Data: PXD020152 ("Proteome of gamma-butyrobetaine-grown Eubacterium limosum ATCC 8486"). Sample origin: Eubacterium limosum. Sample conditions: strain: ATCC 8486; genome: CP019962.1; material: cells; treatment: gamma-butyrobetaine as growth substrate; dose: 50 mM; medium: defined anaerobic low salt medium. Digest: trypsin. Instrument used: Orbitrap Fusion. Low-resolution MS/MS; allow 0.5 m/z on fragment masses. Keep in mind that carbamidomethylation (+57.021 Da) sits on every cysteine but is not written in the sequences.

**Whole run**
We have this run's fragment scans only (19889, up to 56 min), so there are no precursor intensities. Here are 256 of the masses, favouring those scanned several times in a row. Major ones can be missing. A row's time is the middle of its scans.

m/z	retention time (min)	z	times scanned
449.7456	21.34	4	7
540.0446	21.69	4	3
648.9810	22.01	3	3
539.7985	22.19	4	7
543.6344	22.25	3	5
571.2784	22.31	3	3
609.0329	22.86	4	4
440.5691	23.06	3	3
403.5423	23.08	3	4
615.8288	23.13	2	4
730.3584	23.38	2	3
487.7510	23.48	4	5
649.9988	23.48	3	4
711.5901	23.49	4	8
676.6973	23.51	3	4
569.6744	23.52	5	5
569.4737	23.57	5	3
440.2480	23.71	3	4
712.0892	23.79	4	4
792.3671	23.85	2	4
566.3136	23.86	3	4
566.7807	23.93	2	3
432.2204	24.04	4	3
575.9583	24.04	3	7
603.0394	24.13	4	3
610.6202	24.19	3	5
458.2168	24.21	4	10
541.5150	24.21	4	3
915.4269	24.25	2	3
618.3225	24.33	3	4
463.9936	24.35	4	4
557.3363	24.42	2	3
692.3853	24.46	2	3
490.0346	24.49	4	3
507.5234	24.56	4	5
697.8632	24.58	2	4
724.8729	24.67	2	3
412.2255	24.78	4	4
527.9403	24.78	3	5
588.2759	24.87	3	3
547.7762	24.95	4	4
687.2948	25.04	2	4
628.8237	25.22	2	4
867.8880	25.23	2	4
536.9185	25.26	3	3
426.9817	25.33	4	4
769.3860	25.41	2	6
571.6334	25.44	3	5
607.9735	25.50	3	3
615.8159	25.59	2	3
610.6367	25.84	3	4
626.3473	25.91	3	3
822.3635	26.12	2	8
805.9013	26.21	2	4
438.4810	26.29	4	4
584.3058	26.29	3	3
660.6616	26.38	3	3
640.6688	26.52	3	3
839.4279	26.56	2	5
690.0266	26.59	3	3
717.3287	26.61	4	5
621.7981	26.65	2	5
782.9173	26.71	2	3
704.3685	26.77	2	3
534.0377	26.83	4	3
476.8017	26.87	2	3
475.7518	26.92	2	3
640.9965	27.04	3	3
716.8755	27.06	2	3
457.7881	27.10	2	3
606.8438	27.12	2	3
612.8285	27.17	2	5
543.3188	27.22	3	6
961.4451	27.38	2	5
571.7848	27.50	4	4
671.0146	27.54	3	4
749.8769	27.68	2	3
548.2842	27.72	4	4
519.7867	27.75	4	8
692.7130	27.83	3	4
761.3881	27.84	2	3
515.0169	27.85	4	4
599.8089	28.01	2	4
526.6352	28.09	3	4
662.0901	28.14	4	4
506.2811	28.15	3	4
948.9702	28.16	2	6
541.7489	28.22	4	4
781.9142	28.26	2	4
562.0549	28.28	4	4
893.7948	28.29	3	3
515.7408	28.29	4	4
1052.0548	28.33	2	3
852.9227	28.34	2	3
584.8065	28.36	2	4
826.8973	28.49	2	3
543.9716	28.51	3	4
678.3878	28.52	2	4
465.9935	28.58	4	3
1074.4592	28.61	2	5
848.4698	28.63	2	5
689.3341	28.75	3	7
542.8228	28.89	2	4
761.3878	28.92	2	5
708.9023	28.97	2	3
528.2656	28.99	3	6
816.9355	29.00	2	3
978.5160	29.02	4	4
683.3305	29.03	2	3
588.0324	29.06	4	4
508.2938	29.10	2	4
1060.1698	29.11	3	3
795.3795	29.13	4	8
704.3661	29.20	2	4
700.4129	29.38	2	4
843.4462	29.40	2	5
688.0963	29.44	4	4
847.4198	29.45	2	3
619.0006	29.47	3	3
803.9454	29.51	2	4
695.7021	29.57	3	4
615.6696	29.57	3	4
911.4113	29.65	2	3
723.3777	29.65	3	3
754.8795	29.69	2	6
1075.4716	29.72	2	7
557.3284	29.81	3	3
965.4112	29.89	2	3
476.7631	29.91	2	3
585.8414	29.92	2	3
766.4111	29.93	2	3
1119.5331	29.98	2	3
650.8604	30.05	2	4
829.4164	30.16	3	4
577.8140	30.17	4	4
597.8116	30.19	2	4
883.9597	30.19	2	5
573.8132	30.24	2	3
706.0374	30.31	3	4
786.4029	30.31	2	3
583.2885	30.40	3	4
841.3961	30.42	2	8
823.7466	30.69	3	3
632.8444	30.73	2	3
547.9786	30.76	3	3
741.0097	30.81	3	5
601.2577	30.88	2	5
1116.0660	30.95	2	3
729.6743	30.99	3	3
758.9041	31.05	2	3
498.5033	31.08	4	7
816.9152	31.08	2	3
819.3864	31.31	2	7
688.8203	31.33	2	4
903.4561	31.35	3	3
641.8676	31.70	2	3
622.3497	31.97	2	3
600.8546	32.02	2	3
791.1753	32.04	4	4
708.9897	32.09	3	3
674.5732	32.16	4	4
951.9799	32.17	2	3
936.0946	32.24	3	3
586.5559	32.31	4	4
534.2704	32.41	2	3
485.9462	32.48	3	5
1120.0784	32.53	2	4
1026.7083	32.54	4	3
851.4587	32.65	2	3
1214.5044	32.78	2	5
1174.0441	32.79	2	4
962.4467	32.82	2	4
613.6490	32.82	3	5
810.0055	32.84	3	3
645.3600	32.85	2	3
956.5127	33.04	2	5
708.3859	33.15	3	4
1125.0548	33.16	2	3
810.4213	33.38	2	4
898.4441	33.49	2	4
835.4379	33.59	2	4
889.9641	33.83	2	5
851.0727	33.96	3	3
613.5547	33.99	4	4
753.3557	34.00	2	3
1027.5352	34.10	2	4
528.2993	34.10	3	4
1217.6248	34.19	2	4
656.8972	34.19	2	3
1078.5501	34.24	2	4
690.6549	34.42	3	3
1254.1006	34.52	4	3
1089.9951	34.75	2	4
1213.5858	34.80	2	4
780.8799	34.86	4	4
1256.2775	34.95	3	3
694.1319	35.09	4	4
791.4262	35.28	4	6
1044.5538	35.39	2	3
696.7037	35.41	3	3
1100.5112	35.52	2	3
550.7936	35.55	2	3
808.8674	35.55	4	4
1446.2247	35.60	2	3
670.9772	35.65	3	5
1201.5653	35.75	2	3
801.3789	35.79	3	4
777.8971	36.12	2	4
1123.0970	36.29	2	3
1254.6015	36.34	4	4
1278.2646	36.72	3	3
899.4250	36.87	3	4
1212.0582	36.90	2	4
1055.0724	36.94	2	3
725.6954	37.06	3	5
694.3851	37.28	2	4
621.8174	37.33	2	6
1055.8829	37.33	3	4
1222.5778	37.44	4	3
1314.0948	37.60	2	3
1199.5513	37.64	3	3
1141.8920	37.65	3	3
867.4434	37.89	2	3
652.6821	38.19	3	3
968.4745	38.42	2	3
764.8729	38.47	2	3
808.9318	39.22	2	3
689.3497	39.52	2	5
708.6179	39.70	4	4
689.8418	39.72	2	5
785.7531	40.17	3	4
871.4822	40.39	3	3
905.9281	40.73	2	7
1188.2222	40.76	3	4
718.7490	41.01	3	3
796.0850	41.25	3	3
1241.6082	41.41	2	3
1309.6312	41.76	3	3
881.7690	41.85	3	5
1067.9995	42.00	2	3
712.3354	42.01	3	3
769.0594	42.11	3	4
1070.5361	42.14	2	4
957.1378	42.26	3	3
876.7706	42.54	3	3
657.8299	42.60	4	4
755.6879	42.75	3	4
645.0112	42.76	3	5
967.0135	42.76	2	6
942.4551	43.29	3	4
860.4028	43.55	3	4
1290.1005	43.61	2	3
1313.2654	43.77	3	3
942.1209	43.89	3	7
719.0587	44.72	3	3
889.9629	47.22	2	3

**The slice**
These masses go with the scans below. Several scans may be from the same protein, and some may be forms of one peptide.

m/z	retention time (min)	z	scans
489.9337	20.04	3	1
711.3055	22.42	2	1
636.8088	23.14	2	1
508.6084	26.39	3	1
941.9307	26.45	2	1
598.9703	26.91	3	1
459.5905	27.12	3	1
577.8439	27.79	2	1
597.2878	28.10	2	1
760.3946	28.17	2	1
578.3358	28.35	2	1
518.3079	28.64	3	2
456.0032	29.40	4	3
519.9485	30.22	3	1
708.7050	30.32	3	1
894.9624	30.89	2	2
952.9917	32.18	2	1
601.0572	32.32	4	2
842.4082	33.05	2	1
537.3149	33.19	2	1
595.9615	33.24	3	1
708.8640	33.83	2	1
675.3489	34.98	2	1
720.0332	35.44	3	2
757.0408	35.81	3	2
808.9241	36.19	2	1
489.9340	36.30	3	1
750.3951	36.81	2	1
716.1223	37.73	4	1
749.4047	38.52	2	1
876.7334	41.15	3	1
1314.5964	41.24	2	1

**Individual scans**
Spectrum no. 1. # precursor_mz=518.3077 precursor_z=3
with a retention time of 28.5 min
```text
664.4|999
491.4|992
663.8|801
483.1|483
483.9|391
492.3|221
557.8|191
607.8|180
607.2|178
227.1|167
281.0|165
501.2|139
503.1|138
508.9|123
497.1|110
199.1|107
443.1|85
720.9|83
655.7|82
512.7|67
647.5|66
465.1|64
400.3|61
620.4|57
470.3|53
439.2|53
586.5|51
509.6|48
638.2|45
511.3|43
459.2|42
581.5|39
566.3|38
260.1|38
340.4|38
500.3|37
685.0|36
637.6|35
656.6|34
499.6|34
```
Assigned peaks: y2 +IK (260.1), y5 +PND (586.5), y7^2+ +GR (400.3), y9^2+ +SD (501.2), y10^2+ +L (557.8), y11^2+ +V (607.2), y12^2+ +I (663.8), y12^3+ (443.1), y13^2+ +L (720.9), b2 +IL (227.1), b3 +I (340.4), b4 +V (439.2), b12^2+ (647.5), a2 (199.1)
Assignment: ILIVLSDGRPNDIK (prob. 99%)

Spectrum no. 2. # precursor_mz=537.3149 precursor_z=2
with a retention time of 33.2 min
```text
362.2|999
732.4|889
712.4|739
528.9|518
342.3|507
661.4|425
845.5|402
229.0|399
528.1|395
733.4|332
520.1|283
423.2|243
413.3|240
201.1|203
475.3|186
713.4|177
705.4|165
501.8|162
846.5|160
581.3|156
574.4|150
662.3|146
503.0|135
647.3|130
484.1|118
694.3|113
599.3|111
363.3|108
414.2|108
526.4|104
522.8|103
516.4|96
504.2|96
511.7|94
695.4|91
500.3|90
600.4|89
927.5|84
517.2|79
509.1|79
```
Assigned peaks: y3 +SQK (362.2), y4 +L (475.3), y5 +V (574.4), y6 +S (661.4), y7 +A (732.4), y8 +I (845.5), y8^2+ (423.2), b2 +DL (229.0), b3 +I (342.3), b4 +A (413.3), b5 +S (500.3), b6 +V (599.3), b7 +L (712.4), b9 +SQ (927.5), b6-H2O (581.3), b7-H2O (694.3), a2 (201.1), precursor-H2O^2+ (528.1), y3 13C (363.3), y6 13C (662.3), b7 13C (713.4), y7 13C (733.4), y8 13C (846.5)
Assignment: DLIASVLSQK (prob. 99%)

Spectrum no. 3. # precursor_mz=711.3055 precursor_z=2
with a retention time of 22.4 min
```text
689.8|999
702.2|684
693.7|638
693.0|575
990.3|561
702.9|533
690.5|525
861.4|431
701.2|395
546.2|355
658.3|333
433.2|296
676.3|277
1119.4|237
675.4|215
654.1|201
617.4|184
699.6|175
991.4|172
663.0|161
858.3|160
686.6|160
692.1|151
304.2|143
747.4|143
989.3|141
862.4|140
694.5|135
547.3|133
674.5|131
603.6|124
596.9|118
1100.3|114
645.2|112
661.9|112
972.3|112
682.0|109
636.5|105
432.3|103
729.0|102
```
Assigned peaks: y2 +ER (304.2), y3 +E (433.2), y4 +L (546.2), y5 +E (675.4), y7 +DA (861.4), y8 +E (990.3), y9 +E (1119.4), b5 (432.3), b7 +ED (676.3), b8 +A (747.4), b10 +EL (989.3), b9-H2O (858.3), b7-H2O or y5-NH3 (658.3), precursor-H2O^2+ (702.2), y4 13C (547.3), y7 13C (862.4), y8 13C (991.4)
Assignment: GGTSEEDAELEER (prob. 99%)

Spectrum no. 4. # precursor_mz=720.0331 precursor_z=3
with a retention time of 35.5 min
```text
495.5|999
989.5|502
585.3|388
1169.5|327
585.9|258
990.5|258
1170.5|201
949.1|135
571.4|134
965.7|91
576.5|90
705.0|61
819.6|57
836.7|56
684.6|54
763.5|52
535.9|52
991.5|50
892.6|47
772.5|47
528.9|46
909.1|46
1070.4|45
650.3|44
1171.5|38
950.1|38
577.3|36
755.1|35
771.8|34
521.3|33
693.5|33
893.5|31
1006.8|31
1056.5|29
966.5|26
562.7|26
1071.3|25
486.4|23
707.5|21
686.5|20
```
Assigned peaks: y4 (521.3), y5 +E (650.3), y6 +L (763.5), y8 +PE (989.5), y8^2+ (495.5), y15^2+ (909.1), y16^2+ +I (965.7), b9 (1070.4), b10 +V (1169.5), b10^2+ (585.3), b14^2+ (819.6), b10-H2O^2+ (576.5), y8 13C (990.5), b9 13C (1071.3), b10 13C (1170.5)
Assignment: DIITNHFDNVPELEFNLK (prob. 99%)

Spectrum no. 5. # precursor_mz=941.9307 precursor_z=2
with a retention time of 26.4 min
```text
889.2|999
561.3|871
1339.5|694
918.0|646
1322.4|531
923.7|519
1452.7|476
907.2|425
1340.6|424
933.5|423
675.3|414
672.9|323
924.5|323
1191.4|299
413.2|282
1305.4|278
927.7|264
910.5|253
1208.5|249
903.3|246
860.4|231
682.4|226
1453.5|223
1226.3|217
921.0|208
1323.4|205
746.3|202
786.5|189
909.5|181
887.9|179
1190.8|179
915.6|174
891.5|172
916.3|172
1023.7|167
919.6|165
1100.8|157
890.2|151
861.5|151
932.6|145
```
Assigned peaks: y5 (561.3), y6 +N (675.3), y7 +A (746.3), y12 (1339.5), y13 +I (1452.7), b11 (1208.5), b12 +N (1322.4), b4-H2O (413.2), b11-NH3 (1191.4), y8 or b8 (860.4), b12 13C (1323.4), y12 13C (1340.6), y13 13C (1453.5)
Assignment: ETTVINDSYNANPDAMK (prob. 90%)

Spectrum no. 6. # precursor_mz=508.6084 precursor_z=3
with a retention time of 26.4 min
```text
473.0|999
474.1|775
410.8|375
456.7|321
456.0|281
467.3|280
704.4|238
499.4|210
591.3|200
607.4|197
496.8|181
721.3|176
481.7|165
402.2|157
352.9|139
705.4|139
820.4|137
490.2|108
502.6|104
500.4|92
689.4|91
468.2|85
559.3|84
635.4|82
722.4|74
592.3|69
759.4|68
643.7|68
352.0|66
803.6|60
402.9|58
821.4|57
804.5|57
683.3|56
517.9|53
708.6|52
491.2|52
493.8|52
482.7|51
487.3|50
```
Assigned peaks: y4 (490.2), y5 +T (591.3), y6 +I (704.4), y6^2+ (352.9), y7 +V (803.6), b6 (721.3), b7 +V (820.4), b7^2+ (410.8), b8^2+ +I (467.3), b9^2+ +T (517.9), b12^2+ +TLE (689.4), b10-H2O^2+ (559.3), precursor-H2O^3+ (502.6), y5 13C (592.3), y6 13C (705.4), b6 13C (722.4), b7 13C (821.4)
Assignment: RANESYVITTLEK (prob. 90%)

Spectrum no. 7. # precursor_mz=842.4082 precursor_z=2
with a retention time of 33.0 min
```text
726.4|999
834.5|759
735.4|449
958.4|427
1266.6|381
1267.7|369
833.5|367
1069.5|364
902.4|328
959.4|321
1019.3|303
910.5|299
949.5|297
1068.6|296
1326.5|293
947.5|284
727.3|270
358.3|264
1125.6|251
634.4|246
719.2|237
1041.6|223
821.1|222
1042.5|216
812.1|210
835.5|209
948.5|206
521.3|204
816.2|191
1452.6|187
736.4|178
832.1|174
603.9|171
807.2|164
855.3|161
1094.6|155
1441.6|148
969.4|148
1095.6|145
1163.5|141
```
Assigned peaks: y3 +NPK (358.3), y4 +Y (521.3), y5 +L (634.4), y6 +T (735.4), y7 +V (834.5), y8 +I (947.5), y9 +F (1094.6), y11 +GD (1266.6), y13 +GE (1452.6), b9 (949.5), b11 +TL (1163.5), b12 +Y (1326.5), b7-H2O (719.2), precursor-H2O^2+ (833.5), y6 13C (736.4), y7 13C (835.5), y8 13C (948.5), y11 13C (1267.7)
Assignment: CAGEGDFIVTLYNPK (prob. 99%)

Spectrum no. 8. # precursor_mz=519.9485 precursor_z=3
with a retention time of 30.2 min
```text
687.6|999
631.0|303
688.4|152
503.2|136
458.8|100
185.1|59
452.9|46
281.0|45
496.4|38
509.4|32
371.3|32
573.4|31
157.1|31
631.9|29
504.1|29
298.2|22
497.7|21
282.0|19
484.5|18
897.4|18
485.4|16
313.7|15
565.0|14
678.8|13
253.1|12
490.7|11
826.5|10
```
Assigned peaks: y7^2+ (371.3), y9^2+ +IY (509.4), y10^2+ +Q (573.4), y11^2+ +D (631.0), y12^2+ +I (687.6), y12^3+ (458.8), b2 +AL (185.1), b3 +I (298.2), a2 (157.1)
Assignment: ALIDQIYDIHAASK (prob. 99%)

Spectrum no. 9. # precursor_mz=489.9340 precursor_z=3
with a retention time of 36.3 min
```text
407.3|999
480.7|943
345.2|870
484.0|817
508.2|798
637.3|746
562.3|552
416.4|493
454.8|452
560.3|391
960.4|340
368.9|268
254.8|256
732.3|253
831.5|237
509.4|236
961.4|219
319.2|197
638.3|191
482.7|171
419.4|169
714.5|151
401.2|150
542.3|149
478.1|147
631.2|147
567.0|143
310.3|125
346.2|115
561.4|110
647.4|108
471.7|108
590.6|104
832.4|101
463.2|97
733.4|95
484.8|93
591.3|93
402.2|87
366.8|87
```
Assigned peaks: y3 +GLR (345.2), y4 +Y (508.2), y4^2+ (254.8), y5 +E (637.3), y5^2+ (319.2), y6^2+ +V (368.9), y7^2+ +T (419.4), y8^2+ +A (454.8), b5 (560.3), b6 +A (631.2), b7 +T (732.3), b7^2+ (366.8), b8 +V (831.5), b8^2+ (416.4), b9 +E (960.4), b9^2+ (480.7), b10^2+ +Y (562.3), b11^2+ +G (590.6), b12^2+ +L (647.4), b5-H2O (542.3), b8-H2O^2+ (407.3), b9-H2O^2+ (471.7), precursor-H2O^3+ (484.0), y4 13C (509.4), b5 13C (561.4), y5 13C (638.3), b7 13C (733.4), b8 13C (832.4), b9 13C (961.4)
Assignment: LGFLEATVEYGLR (prob. 99%)

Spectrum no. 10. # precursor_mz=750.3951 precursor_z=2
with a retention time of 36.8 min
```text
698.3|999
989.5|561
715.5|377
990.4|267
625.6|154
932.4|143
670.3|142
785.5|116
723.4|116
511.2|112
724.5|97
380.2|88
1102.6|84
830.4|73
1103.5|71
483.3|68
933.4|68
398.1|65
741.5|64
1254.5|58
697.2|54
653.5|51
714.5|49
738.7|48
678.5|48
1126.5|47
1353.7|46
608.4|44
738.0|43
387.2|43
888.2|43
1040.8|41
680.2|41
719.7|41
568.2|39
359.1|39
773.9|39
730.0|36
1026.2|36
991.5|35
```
Assigned peaks: y6 (670.3), y7 +D (785.5), y8 +F (932.4), y9 +G (989.5), y10 +L (1102.6), y11^2+ +F (625.6), b3 +YSF (398.1), b4 +L (511.2), b5 +G (568.2), b6 +F (715.5), b7 +D (830.4), b11 (1254.5), b12 +V (1353.7), b3-H2O (380.2), b6-H2O (697.2), a4 (483.3), precursor-H2O^2+ (741.5), y8 13C (933.4), y9 13C (990.4), y10 13C (1103.5)
Assignment: YSFLGFDPVVEVK (prob. 99%)

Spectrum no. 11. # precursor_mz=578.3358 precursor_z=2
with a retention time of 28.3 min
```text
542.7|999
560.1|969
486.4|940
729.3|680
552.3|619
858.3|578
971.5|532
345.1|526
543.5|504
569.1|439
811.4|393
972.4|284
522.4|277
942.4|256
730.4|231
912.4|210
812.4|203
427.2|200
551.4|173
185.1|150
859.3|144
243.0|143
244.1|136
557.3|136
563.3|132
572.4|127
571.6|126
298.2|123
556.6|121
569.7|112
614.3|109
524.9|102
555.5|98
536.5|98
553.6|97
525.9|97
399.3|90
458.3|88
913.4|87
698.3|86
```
Assigned peaks: y3 +TPK (345.1), y4 +I (458.3), y5 +V (557.3), y6 +G (614.3), y7 +N(deam) (729.3), y8 +E (858.3), y9 +L (971.5), y9^2+ (486.4), b2 +LA (185.1), b3 +L (298.2), b4 +E (427.2), b7 +N(deam)GV (698.3), b8 +I (811.4), b9 +T (912.4), a4 (399.3), precursor-H2O^2+ (569.1), y7 13C (730.4), b8 13C (812.4), y8 13C (859.3), b9 13C (913.4), y9 13C (972.4)
Assignment: LALEN(deam)GVITPK (prob. 99%)

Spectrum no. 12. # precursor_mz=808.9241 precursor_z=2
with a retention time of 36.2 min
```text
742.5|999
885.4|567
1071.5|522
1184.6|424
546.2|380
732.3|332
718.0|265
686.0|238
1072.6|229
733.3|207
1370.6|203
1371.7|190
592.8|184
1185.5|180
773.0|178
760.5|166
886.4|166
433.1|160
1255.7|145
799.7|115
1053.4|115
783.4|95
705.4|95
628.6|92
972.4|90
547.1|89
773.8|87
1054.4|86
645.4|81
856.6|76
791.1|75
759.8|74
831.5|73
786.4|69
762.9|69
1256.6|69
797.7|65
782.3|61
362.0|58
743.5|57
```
Assigned peaks: y3 +DLD (362.0), y4 +A (433.1), y5 +I (546.2), y6 +V (645.4), y7 +S (732.3), y8 +V (831.5), b8 (786.4), b9 +V (885.4), b10 +S (972.4), b11 +V (1071.5), b12 +I (1184.6), b13 +A (1255.7), b14 +D (1370.6), b11-H2O (1053.4), precursor-H2O^2+ (799.7), y5 13C (547.1), y7 13C (733.3), b9 13C (886.4), b11 13C (1072.6), b12 13C (1185.5), b13 13C (1256.6), b14 13C (1371.7)
Assignment: IVGVDSSQVSVIADLD (prob. 90%)

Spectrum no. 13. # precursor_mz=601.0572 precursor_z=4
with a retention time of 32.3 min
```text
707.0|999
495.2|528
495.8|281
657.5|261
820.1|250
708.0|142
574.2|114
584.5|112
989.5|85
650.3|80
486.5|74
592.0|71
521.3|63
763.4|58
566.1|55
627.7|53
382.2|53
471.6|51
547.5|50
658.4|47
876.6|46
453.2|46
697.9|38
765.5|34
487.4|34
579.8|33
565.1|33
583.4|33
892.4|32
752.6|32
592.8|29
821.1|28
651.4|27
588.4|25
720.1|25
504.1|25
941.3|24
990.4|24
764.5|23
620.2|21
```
Assigned peaks: y4 (521.3), y5 +E (650.3), y6 +L (763.4), y7 +E (892.4), y8 +P (989.5), y8^2+ (495.2), b5 (584.5), b11^2+ (657.5), b12^2+ +V (707.0), b14^2+ +PE (820.1), b15^2+ +L (876.6), b4-H2O (453.2), y5 13C (651.4), y6 13C (764.5), y8 13C (990.4)
Assignment: NKDIITNHFDN(deam)VPELEFNLK (prob. 45%); else NKDIITN(deam)HFDNVPELEFNLK (prob. 40%)
Same sequence; the site is what is uncertain.

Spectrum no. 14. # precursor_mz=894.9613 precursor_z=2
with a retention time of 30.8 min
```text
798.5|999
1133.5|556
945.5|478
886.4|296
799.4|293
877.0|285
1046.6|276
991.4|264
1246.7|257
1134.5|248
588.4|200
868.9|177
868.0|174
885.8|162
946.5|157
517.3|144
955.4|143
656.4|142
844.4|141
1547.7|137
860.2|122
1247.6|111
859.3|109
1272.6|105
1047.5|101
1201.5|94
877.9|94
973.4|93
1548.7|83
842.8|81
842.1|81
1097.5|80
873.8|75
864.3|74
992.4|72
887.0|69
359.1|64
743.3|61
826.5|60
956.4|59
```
Assigned peaks: y3 +SPR (359.1), y5 +GT (517.3), y6 +A (588.4), y8 +PI (798.5), y9 +F (945.5), y10 +T (1046.6), y11 +S (1133.5), y12 +L (1246.7), y15 +DGE (1547.7), b6 (656.4), b7 +S (743.3), b8 +T (844.4), b9 +F (991.4), b11 +PI (1201.5), b12 +A (1272.6), b8-H2O (826.5), b9-H2O (973.4), precursor-H2O^2+ (885.8), y8 13C (799.4), y9 13C (946.5), b9 13C (992.4), y10 13C (1047.5), y11 13C (1134.5), y12 13C (1247.6), y15 13C (1548.7)
Assignment: LQDGELSTFPIAGTSPR (prob. 99%)

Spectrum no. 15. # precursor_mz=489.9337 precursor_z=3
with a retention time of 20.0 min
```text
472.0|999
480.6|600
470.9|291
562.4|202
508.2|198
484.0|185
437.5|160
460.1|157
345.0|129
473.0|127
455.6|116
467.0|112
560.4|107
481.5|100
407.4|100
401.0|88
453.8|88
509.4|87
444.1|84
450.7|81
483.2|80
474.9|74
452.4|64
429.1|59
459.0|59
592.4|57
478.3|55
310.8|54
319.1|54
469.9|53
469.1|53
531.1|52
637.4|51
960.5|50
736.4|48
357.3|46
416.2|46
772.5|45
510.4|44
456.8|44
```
Same precursor as scan 9, but 16 min earlier. Recurring here: scan 9's b8^2+, b9, b9^2+, b10^2+, y3, y4, y5 and y5^2+.
Assigned peaks: y3 +GLR (345.0), y4 +Y (508.2), y5 +E (637.4), y5^2+ (319.1), y6 +V (736.4), b5 (560.4), b8^2+ +ATV (416.2), b9 +E (960.5), b9^2+ (480.6), b10^2+ +Y (562.4), b8-H2O^2+ (407.4), b9-H2O^2+ (472.0), precursor-H2O^3+ (484.0)
Assignment: LGFLEATVEYGLR (prob. 90%)

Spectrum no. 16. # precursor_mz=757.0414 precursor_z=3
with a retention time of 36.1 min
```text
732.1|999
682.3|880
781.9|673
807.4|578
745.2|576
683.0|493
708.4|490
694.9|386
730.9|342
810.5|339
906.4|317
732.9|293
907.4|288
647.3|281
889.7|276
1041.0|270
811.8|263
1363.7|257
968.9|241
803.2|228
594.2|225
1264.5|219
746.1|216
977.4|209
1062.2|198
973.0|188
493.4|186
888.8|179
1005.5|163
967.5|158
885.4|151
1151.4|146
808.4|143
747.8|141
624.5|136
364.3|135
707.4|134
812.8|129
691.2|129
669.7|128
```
Assigned peaks: y3 +GCK (364.3), y5 +TE (594.2), y6 +N (708.4), y7 +V (807.4), y8 +V (906.4), y9 +V (1005.5), y14^2+ (811.8), b6 (647.3), b7 +Y (810.5), b10 +PED (1151.4), b11 +L (1264.5), b12 +V (1363.7), b13^2+ +V (732.1), b14^2+ +V (781.9), b16^2+ +NT (888.8), b19^2+ +EGC (1062.2), y6-NH3 (691.2), y17-H2O^2+ (967.5), y18-H2O^2+ (1041.0), b18-H2O^2+ (973.0), b12^2+ or y12^2+ (682.3), y7 13C (808.4)
Assignment: VAFTDIYPEDLVVVNTEGCK (prob. 99%)

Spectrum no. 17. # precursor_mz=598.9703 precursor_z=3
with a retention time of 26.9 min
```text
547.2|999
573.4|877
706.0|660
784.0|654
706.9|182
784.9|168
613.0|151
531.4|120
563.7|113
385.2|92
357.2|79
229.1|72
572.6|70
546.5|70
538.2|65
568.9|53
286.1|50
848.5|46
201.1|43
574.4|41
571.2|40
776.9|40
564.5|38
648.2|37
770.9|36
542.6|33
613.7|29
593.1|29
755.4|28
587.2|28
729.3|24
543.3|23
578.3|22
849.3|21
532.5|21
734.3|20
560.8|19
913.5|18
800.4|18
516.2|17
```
Assigned peaks: y9^2+ (531.4), y10^2+ +Y (613.0), y11^2+ +W (706.0), y12^2+ +V (755.4), y13^2+ +G (784.0), y14^2+ +E (848.5), b2 +VE (229.1), b3 +G (286.1), b4 +V (385.2), b5 +W (571.2), b6 +Y (734.3), a2 (201.1), a5 (543.3), precursor-H2O^3+ (593.1)
Assignment: VEGVWYPSSEVHIHR (prob. 90%)

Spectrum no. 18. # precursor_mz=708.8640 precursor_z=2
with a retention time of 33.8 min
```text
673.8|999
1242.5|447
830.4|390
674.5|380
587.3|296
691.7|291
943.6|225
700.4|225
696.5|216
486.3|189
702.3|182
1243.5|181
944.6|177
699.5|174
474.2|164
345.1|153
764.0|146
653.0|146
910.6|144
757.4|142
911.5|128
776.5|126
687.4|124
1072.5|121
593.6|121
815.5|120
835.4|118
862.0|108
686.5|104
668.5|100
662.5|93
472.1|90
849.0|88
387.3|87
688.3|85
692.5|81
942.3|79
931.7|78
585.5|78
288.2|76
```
Assigned peaks: y2 +IR (288.2), y3 +G (345.1), y8 (943.6), y10^2+ +EI (593.6), y11^2+ +C (673.8), b9 (1072.5), b11 +GI (1242.5), b4 or y4 (474.2), b5 or y5 (587.3), y7 or b7 (830.4), b11 13C (1243.5)
Assignment: ACEIINELEGIR (prob. 99%)

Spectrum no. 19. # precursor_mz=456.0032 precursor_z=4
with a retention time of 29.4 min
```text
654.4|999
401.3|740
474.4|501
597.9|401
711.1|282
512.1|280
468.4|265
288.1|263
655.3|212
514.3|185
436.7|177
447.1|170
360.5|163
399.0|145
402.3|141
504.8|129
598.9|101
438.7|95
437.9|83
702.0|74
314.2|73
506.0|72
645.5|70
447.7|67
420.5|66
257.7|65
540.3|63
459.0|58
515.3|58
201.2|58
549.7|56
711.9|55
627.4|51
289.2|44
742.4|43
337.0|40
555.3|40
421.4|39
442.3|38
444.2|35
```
Assigned peaks: y2 +IR (288.1), y3 +L (401.3), y3^2+ (201.2), y4 +L (514.3), y4^2+ (257.7), y5 +L (627.4), y5^2+ (314.2), y6 +D (742.4), b8^2+ (504.8), b9^2+ +A (540.3), b9^3+ (360.5), b10^2+ +D (597.9), b11^2+ +L (654.4), b11^3+ (436.7), b12^2+ +L (711.1), b12^3+ (474.4), b13^3+ +L (512.1), b10^3+ or y7-NH3^2+ (399.0), y3 13C (402.3), y4 13C (515.3)
Assignment: KHEDEIQQADLLLIR (prob. 99%)

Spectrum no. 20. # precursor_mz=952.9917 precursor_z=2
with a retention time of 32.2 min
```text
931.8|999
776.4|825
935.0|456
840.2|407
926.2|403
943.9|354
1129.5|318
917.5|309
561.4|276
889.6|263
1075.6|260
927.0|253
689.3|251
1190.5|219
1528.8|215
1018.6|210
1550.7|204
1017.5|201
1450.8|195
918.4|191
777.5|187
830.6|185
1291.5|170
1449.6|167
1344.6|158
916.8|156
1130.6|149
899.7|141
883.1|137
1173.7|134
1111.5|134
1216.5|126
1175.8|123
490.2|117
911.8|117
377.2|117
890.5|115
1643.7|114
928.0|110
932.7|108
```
Assigned peaks: y3 +DSR (377.2), y4 +I (490.2), y5 +A (561.4), y7 +GA (689.3), y8 +S (776.4), y9 +I (889.6), y10 +W (1075.6), y11 +D (1190.5), y12 +T (1291.5), y14 +GT (1449.6), y15 +T (1550.7), y16^2+ +Q (840.2), b10 (1129.5), b11 +S (1216.5), b13 +GA (1344.6), b15 +AI (1528.8), b16 +D (1643.7), b10-H2O (1111.5), precursor-H2O^2+ (943.9), y8 13C (777.5), y9 13C (890.5), b10 13C (1130.6)
Assignment: LIQTGTTDWISGAAIDSR (prob. 99%)

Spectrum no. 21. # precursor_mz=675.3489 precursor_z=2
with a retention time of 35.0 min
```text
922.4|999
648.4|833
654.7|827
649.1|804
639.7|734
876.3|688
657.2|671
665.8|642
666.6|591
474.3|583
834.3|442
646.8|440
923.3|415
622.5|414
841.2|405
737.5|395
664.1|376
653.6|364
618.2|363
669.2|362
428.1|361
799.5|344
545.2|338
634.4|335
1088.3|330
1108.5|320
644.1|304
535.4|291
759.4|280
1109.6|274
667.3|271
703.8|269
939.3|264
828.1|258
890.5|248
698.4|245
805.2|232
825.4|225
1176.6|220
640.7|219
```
Assigned peaks: y4 (474.3), y5 +A (545.2), y7 +DV (759.4), y8 +Y (922.4), y9 +W (1108.5), y11^2+ +AL (646.8), b4 (428.1), b7 +YDV (805.2), b8 +A (876.3), precursor-NH3^2+ (667.3), y8 13C (923.3), y9 13C (1109.6)
Assignment: GALWYDVADIAR (prob. 99%)

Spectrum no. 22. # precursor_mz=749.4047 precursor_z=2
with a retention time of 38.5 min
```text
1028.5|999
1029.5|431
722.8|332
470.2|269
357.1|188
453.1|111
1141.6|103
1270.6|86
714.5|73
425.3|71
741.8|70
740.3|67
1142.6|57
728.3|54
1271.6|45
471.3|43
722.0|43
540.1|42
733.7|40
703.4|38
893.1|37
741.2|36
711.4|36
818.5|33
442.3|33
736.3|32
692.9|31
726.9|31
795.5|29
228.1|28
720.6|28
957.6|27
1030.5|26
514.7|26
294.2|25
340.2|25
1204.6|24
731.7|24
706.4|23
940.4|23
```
Assigned peaks: y2 +FK (294.2), y5 +YFV (703.4), y6 +D (818.5), y8 +PI (1028.5), y8^2+ (514.7), y9 +L (1141.6), y10 +E (1270.6), y11^2+ +N (692.9), b2 +IN (228.1), b3 +E (357.1), b4 +L (470.2), b7 +PID (795.5), b10 +YFV (1204.6), b3-NH3 (340.2), b4-NH3 (453.1), b8-H2O (940.4), a4 (442.3), precursor-H2O^2+ (740.3), b4 13C (471.3), y8 13C (1029.5), y9 13C (1142.6), y10 13C (1271.6)
Assignment: INELPIDYFVFK (prob. 99%)

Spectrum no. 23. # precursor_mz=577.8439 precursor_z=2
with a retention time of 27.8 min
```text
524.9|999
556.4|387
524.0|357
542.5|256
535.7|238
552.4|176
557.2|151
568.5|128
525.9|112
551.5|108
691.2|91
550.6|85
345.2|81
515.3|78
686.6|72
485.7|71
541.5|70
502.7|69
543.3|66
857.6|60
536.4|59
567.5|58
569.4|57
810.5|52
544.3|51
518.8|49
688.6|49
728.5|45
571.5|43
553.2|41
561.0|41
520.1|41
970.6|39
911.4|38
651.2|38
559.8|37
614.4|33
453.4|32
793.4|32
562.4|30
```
Assigned peaks: y3 +TPK (345.2), y6 +GVI (614.4), y7 +N (728.5), y8 +E (857.6), y9 +L (970.6), y9^2+ (485.7), b8 (810.5), b9 +T (911.4), b8-NH3 (793.4)
Assignment: LALENGVITPK (prob. 99%)

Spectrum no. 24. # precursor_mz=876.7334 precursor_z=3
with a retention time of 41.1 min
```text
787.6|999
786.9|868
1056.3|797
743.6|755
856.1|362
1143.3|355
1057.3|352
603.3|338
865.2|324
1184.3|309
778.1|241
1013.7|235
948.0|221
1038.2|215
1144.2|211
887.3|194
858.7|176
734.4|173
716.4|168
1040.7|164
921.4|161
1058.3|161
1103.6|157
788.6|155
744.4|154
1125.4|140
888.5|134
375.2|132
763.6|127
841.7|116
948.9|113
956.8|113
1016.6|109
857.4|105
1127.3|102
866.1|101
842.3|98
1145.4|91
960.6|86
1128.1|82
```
Assigned peaks: y3 +LDK (375.2), y5 +DI (603.3), y6 +L (716.4), y8 +TA (888.5), y9 +Q (1016.6), y10 +S (1103.6), y14^2+ (743.6), y15^2+ +S (786.9), y17^2+ +SL (887.3), y18^2+ +F (960.6), y19^2+ +C (1040.7), b7 (856.1), b9 +SL (1056.3), b10 +S (1143.3), b14^2+ (763.6), b17^2+ +SQT (921.4), b18^2+ +A (956.8), b19^2+ +L (1013.7), b22^2+ +DIL (1184.3), y14-H2O^2+ (734.4), y15-H2O^2+ (778.1), b10-H2O (1125.4), b18-H2O^2+ (948.0), b9 13C (1057.3), b10 13C (1144.2)
Assignment: DSGCECFSLSPDGLSQTALDILDK (prob. 99%)

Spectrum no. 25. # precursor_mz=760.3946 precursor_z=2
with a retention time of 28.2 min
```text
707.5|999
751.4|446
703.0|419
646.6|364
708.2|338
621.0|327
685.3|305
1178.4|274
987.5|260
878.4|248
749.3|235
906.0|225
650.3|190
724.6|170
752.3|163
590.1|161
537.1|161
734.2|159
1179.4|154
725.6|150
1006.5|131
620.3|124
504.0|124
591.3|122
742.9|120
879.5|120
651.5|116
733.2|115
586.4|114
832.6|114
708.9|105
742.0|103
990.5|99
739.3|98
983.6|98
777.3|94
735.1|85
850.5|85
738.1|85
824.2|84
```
Assigned peaks: y5 (537.1), y6 +L (650.3), y7 +V (749.3), y8 +E (878.4), y9 +K (1006.5), y9^2+ (504.0), y11 +GD (1178.4), y12^2+ +I (646.6), y13^2+ +L (703.0), precursor-H2O^2+ (751.4), y8 13C (879.5), y11 13C (1179.4)
Assignment: DLIGDKEVLSSGMR (prob. 99%)

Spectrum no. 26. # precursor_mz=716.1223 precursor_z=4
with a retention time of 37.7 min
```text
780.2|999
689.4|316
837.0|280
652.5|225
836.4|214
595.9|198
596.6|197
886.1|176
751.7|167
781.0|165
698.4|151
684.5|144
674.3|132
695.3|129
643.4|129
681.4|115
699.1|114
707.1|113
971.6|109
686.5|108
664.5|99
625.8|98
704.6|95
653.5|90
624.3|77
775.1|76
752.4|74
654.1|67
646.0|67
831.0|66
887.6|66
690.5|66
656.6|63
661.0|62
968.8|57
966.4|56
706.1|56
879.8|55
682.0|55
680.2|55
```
Assigned peaks: y13^2+ (751.7), y14^2+ +G (780.2), y15^2+ +L (836.4), y16^2+ +V (886.1)
Assignment: EFVGDEPFAVVLGDDIVYNPEKPALK (prob. 60%)

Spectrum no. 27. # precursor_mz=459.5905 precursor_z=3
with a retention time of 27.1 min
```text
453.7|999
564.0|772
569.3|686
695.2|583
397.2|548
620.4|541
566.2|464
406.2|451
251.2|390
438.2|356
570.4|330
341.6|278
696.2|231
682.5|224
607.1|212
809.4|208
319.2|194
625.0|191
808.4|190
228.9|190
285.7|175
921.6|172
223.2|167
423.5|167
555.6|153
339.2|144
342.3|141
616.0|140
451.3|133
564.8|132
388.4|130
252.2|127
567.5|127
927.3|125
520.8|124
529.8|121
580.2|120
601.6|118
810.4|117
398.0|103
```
Assigned peaks: y3 +TAK (319.2), y4^2+ +H (228.9), y5 +L (569.3), y6 +I (682.5), y6^2+ (341.6), y7^2+ +E (406.2), y10^2+ +TVD (564.0), y11^2+ +L (620.4), b2 +HL (251.2), b4 +TV (451.3), b5 +D (566.2), b6 +E (695.2), b7 +I (808.4), b8 +L (921.6), b9^2+ +H (529.8), b11^2+ +TA (616.0), b6-H2O^2+ (339.2), b9-H2O^2+ (520.8), b11-H2O^2+ (607.1), a2 (223.2), precursor-H2O^3+ (453.7), y5 13C (570.4), b6 13C (696.2)
Assignment: HLTVDEILHTAK (prob. 99%)

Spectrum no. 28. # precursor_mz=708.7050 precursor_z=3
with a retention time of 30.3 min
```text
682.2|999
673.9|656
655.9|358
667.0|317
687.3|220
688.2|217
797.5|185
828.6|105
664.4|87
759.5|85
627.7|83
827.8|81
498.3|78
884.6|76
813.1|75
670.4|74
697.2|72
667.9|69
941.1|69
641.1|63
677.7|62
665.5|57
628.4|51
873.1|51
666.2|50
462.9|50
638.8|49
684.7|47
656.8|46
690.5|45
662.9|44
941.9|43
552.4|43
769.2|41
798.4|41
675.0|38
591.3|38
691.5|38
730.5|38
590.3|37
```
Assigned peaks: y6 (664.4), y15^2+ (827.8), y16^2+ +I (884.6), y17^2+ +I (941.1), y17^3+ (627.7), b12^2+ (673.9), b13^2+ +L (730.5)
Assignment: LEIIHFNAAEAHLGPYAEK with an M+1 precursor (prob. 90%)

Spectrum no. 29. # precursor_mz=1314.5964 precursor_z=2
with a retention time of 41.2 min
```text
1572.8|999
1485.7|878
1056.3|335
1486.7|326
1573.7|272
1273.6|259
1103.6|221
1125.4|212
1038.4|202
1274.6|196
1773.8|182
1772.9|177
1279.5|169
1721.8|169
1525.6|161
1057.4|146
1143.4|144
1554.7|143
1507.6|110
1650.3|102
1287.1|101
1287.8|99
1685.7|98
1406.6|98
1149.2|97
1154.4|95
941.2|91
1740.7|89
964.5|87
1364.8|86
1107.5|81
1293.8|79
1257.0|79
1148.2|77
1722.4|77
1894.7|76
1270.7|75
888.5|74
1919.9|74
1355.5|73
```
The same neutral mass as scan 24, in a different charge state and at about the same time. The peaks in common include scan 24's b9, b10, y8 and y10.
Assigned peaks: y8 (888.5), y10 +SQ (1103.6), y12 +GL (1273.6), y14 +PD (1485.7), y15 +S (1572.8), y16 +L (1685.7), y17 +S (1772.9), y18 +F (1919.9), y23^2+ (1257.0), b9 (1056.3), b10 +S (1143.4), b12 +PD (1355.5), b14 +GL (1525.6), b16 +SQ (1740.7), y15-H2O (1554.7), b9-H2O (1038.4), b10-H2O (1125.4), b14-H2O (1507.6), b18-H2O (1894.7), b9 13C (1057.4), y12 13C (1274.6), y14 13C (1486.7), y15 13C (1573.7), y17 13C (1773.8)
Assignment: DSGCECFSLSPDGLSQTALDILDK (prob. 90%)

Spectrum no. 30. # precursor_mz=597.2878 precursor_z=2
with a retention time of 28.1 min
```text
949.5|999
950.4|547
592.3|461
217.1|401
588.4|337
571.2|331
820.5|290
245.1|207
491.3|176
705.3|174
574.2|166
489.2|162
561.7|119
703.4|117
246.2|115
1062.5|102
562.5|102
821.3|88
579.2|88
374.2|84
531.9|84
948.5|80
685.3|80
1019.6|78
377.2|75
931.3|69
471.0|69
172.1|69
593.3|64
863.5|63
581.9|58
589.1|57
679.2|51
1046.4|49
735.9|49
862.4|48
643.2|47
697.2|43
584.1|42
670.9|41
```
Assigned peaks: y3 +MAR (377.2), y4 +N (491.3), y5 +T (592.3), y6 +I (705.3), y7 +D (820.5), y8 +E (949.5), y9 +I (1062.5), y9^2+ (531.9), b2 +MI (245.1), b3 +E (374.2), b4 +D (489.2), b6 +IT (703.4), b8 +NM (948.5), b9 +A (1019.6), b6-H2O (685.3), a2 (217.1), y5-H2O or a5 (574.2), precursor-H2O^2+ (588.4), y5 13C (593.3), y7 13C (821.3), y8 13C (950.4)
Assignment: MIEDITNMAR (prob. 99%)

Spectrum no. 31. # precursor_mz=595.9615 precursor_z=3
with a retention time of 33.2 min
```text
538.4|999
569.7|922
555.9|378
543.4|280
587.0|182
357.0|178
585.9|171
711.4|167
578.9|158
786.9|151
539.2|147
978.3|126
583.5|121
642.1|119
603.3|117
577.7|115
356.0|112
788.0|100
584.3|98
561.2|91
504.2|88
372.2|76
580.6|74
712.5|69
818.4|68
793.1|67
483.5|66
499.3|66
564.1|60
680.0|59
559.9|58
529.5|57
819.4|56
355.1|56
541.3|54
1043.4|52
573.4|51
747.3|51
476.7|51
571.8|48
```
Assigned peaks: y4 (504.2), y5 +V (603.3), y8 +DEM (978.3), y9^2+ +P (538.4), y12^2+ +AVI (680.0), y14^2+ +DV (786.9), b6 (499.3), b8 +VI (711.4), b8^2+ (356.0), b13^2+ (642.1), y10-H2O^2+ (585.9), b12-H2O^2+ (583.5), b8 13C (712.5)
Assignment: GGVDVAVIPDEMVEAER (prob. 90%)

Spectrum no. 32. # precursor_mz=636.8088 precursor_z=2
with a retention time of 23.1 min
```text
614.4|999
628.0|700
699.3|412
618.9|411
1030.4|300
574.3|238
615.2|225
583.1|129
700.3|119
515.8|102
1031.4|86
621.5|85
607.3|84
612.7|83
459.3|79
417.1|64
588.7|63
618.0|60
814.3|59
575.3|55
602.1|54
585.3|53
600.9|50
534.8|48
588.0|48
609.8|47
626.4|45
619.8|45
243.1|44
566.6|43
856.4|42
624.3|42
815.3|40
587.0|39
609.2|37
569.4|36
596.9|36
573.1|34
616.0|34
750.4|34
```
Assigned peaks: y3 +EIR (417.1), y5 +GQ (602.1), y6 +P (699.3), y7 +D (814.3), y9 +TD (1030.4), y9^2+ (515.8), b2 +IE (243.1), b4 +TD (459.3), b5 +D (574.3), b8 +PGQ (856.4), y5-NH3 (585.3), precursor-H2O^2+ (628.0), b5 13C (575.3), y6 13C (700.3), y7 13C (815.3), y9 13C (1031.4)
Assignment: IETDDPGQEIR (prob. 60%); else LETDDPGQEIR (prob. 35%)
These differ only by I and L, which have the same mass.

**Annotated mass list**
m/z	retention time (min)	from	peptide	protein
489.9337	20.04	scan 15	LGFLEATVEYGLR	UTP--glucose-1-phosphate uridylyltransferase (A0AAC9W2P6)
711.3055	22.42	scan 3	GGTSEEDAELEER	trpE
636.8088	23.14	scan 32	IETDDPGQEIR (I or L uncertain)	trpE
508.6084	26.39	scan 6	RANESYVITTLEK	cobJ
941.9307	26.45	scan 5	ETTVINDSYNANPDAMK	murF
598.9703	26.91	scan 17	VEGVWYPSSEVHIHR	Aldolase (A0AAC9QRK9)
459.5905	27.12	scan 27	HLTVDEILHTAK	B12-binding domain-containing radical SAM protein (A0AAC9QSV6)
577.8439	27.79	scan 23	LALENGVITPK	B12-binding domain-containing radical SAM protein (A0AAC9QSV6)
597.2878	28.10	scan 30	MIEDITNMAR	UTP--glucose-1-phosphate uridylyltransferase (A0AAC9W2P6)
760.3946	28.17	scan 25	DLIGDKEVLSSGMR	cobJ
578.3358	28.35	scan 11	LALEN(deam)GVITPK	B12-binding domain-containing radical SAM protein (A0AAC9QSV6)
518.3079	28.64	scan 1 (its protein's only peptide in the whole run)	ILIVLSDGRPNDIK	Nitric oxide reductase activation-like protein (A0ABT5USU7) (rests on one peptide)
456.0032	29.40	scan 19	KHEDEIQQADLLLIR	Cyclase (A0AAC9W3K7)
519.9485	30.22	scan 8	ALIDQIYDIHAASK	B12-binding domain-containing radical SAM protein (A0AAC9QSV6)
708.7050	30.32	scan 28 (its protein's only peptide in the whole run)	LEIIHFNAAEAHLGPYAEK with an M+1 precursor	Barstar family protein (A0AAC9W4N3) (rests on one peptide)
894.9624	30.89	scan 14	LQDGELSTFPIAGTSPR	trpE
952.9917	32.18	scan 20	LIQTGTTDWISGAAIDSR	murF
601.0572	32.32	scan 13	NKDIITNHFDN(deam)VPELEFNLK (site uncertain)	UTP--glucose-1-phosphate uridylyltransferase (A0AAC9W2P6)
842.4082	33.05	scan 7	CAGEGDFIVTLYNPK	cobJ
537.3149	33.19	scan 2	DLIASVLSQK	murF
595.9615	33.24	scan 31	GGVDVAVIPDEMVEAER	Aldolase (A0AAC9QRK9)
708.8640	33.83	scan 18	ACEIINELEGIR	trpE
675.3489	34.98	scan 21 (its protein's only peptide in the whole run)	GALWYDVADIAR	Bro-N domain-containing protein (A0ABT5UTI8) (rests on one peptide)
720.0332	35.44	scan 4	DIITNHFDNVPELEFNLK	UTP--glucose-1-phosphate uridylyltransferase (A0AAC9W2P6)
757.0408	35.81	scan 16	VAFTDIYPEDLVVVNTEGCK	Aldolase (A0AAC9QRK9)
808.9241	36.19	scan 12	IVGVDSSQVSVIADLD	Cyclase (A0AAC9W3K7)
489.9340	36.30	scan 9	LGFLEATVEYGLR	UTP--glucose-1-phosphate uridylyltransferase (A0AAC9W2P6)
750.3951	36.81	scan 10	YSFLGFDPVVEVK	trpE
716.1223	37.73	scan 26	EFVGDEPFAVVLGDDIVYNPEKPALK (uncertain)	UTP--glucose-1-phosphate uridylyltransferase (A0AAC9W2P6), if the peptide is right
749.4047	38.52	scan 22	INELPIDYFVFK	Cyclase (A0AAC9W3K7)
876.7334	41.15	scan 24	DSGCECFSLSPDGLSQTALDILDK	B12-binding domain-containing radical SAM protein (A0AAC9QSV6)
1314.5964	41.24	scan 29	DSGCECFSLSPDGLSQTALDILDK	B12-binding domain-containing radical SAM protein (A0AAC9QSV6)

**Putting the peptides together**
- Scans 2, 5 and 20: 3 peptides of UDP-N-acetylmuramoyl-tripeptide--D-alanyl-D-alanine ligase (murF, A0ABT5ULY1). These scans cover residues 17-34, 121-130 and 325-341 of its 453 residues.
- Scans 3, 10, 14, 18 and 32: 5 peptides of Anthranilate synthase component 1 (trpE, A0AAC9QWH0). These scans cover residues 61-73, 89-99, 292-321 and 404-415 of its 488 residues.
- Scans 4, 9, 13, 15 and 30: 4 peptides of UTP--glucose-1-phosphate uridylyltransferase (B2M23_05960, A0AAC9W2P6). These scans cover residues 59-78, 88-97 and 259-271 of its 290 residues. Scan 26 may belong here too.
- Scans 6, 7 and 25: 3 peptides of Precorrin-3B C(17)-methyltransferase (cobJ, A0AAC9QUV4). These scans cover residues 44-57, 151-165 and 198-210 of its 246 residues.
- Scans 8, 11, 23, 24, 27 and 29: 4 peptides of B12-binding domain-containing radical SAM protein (B2M23_05570, A0AAC9QSV6). These scans cover residues 296-331, 361-374 and 395-405 of its 441 residues.
- Scans 12, 19 and 22: 3 peptides of Cyclase (B2M23_15060, A0AAC9W3K7). These scans cover residues 64-75, 97-111 and 206-221 of its 221 residues.
- Scans 16, 17 and 31: 3 peptides of Aldolase (B2M23_01215, A0AAC9QRK9). These scans cover residues 46-80 and 190-206 of its 220 residues.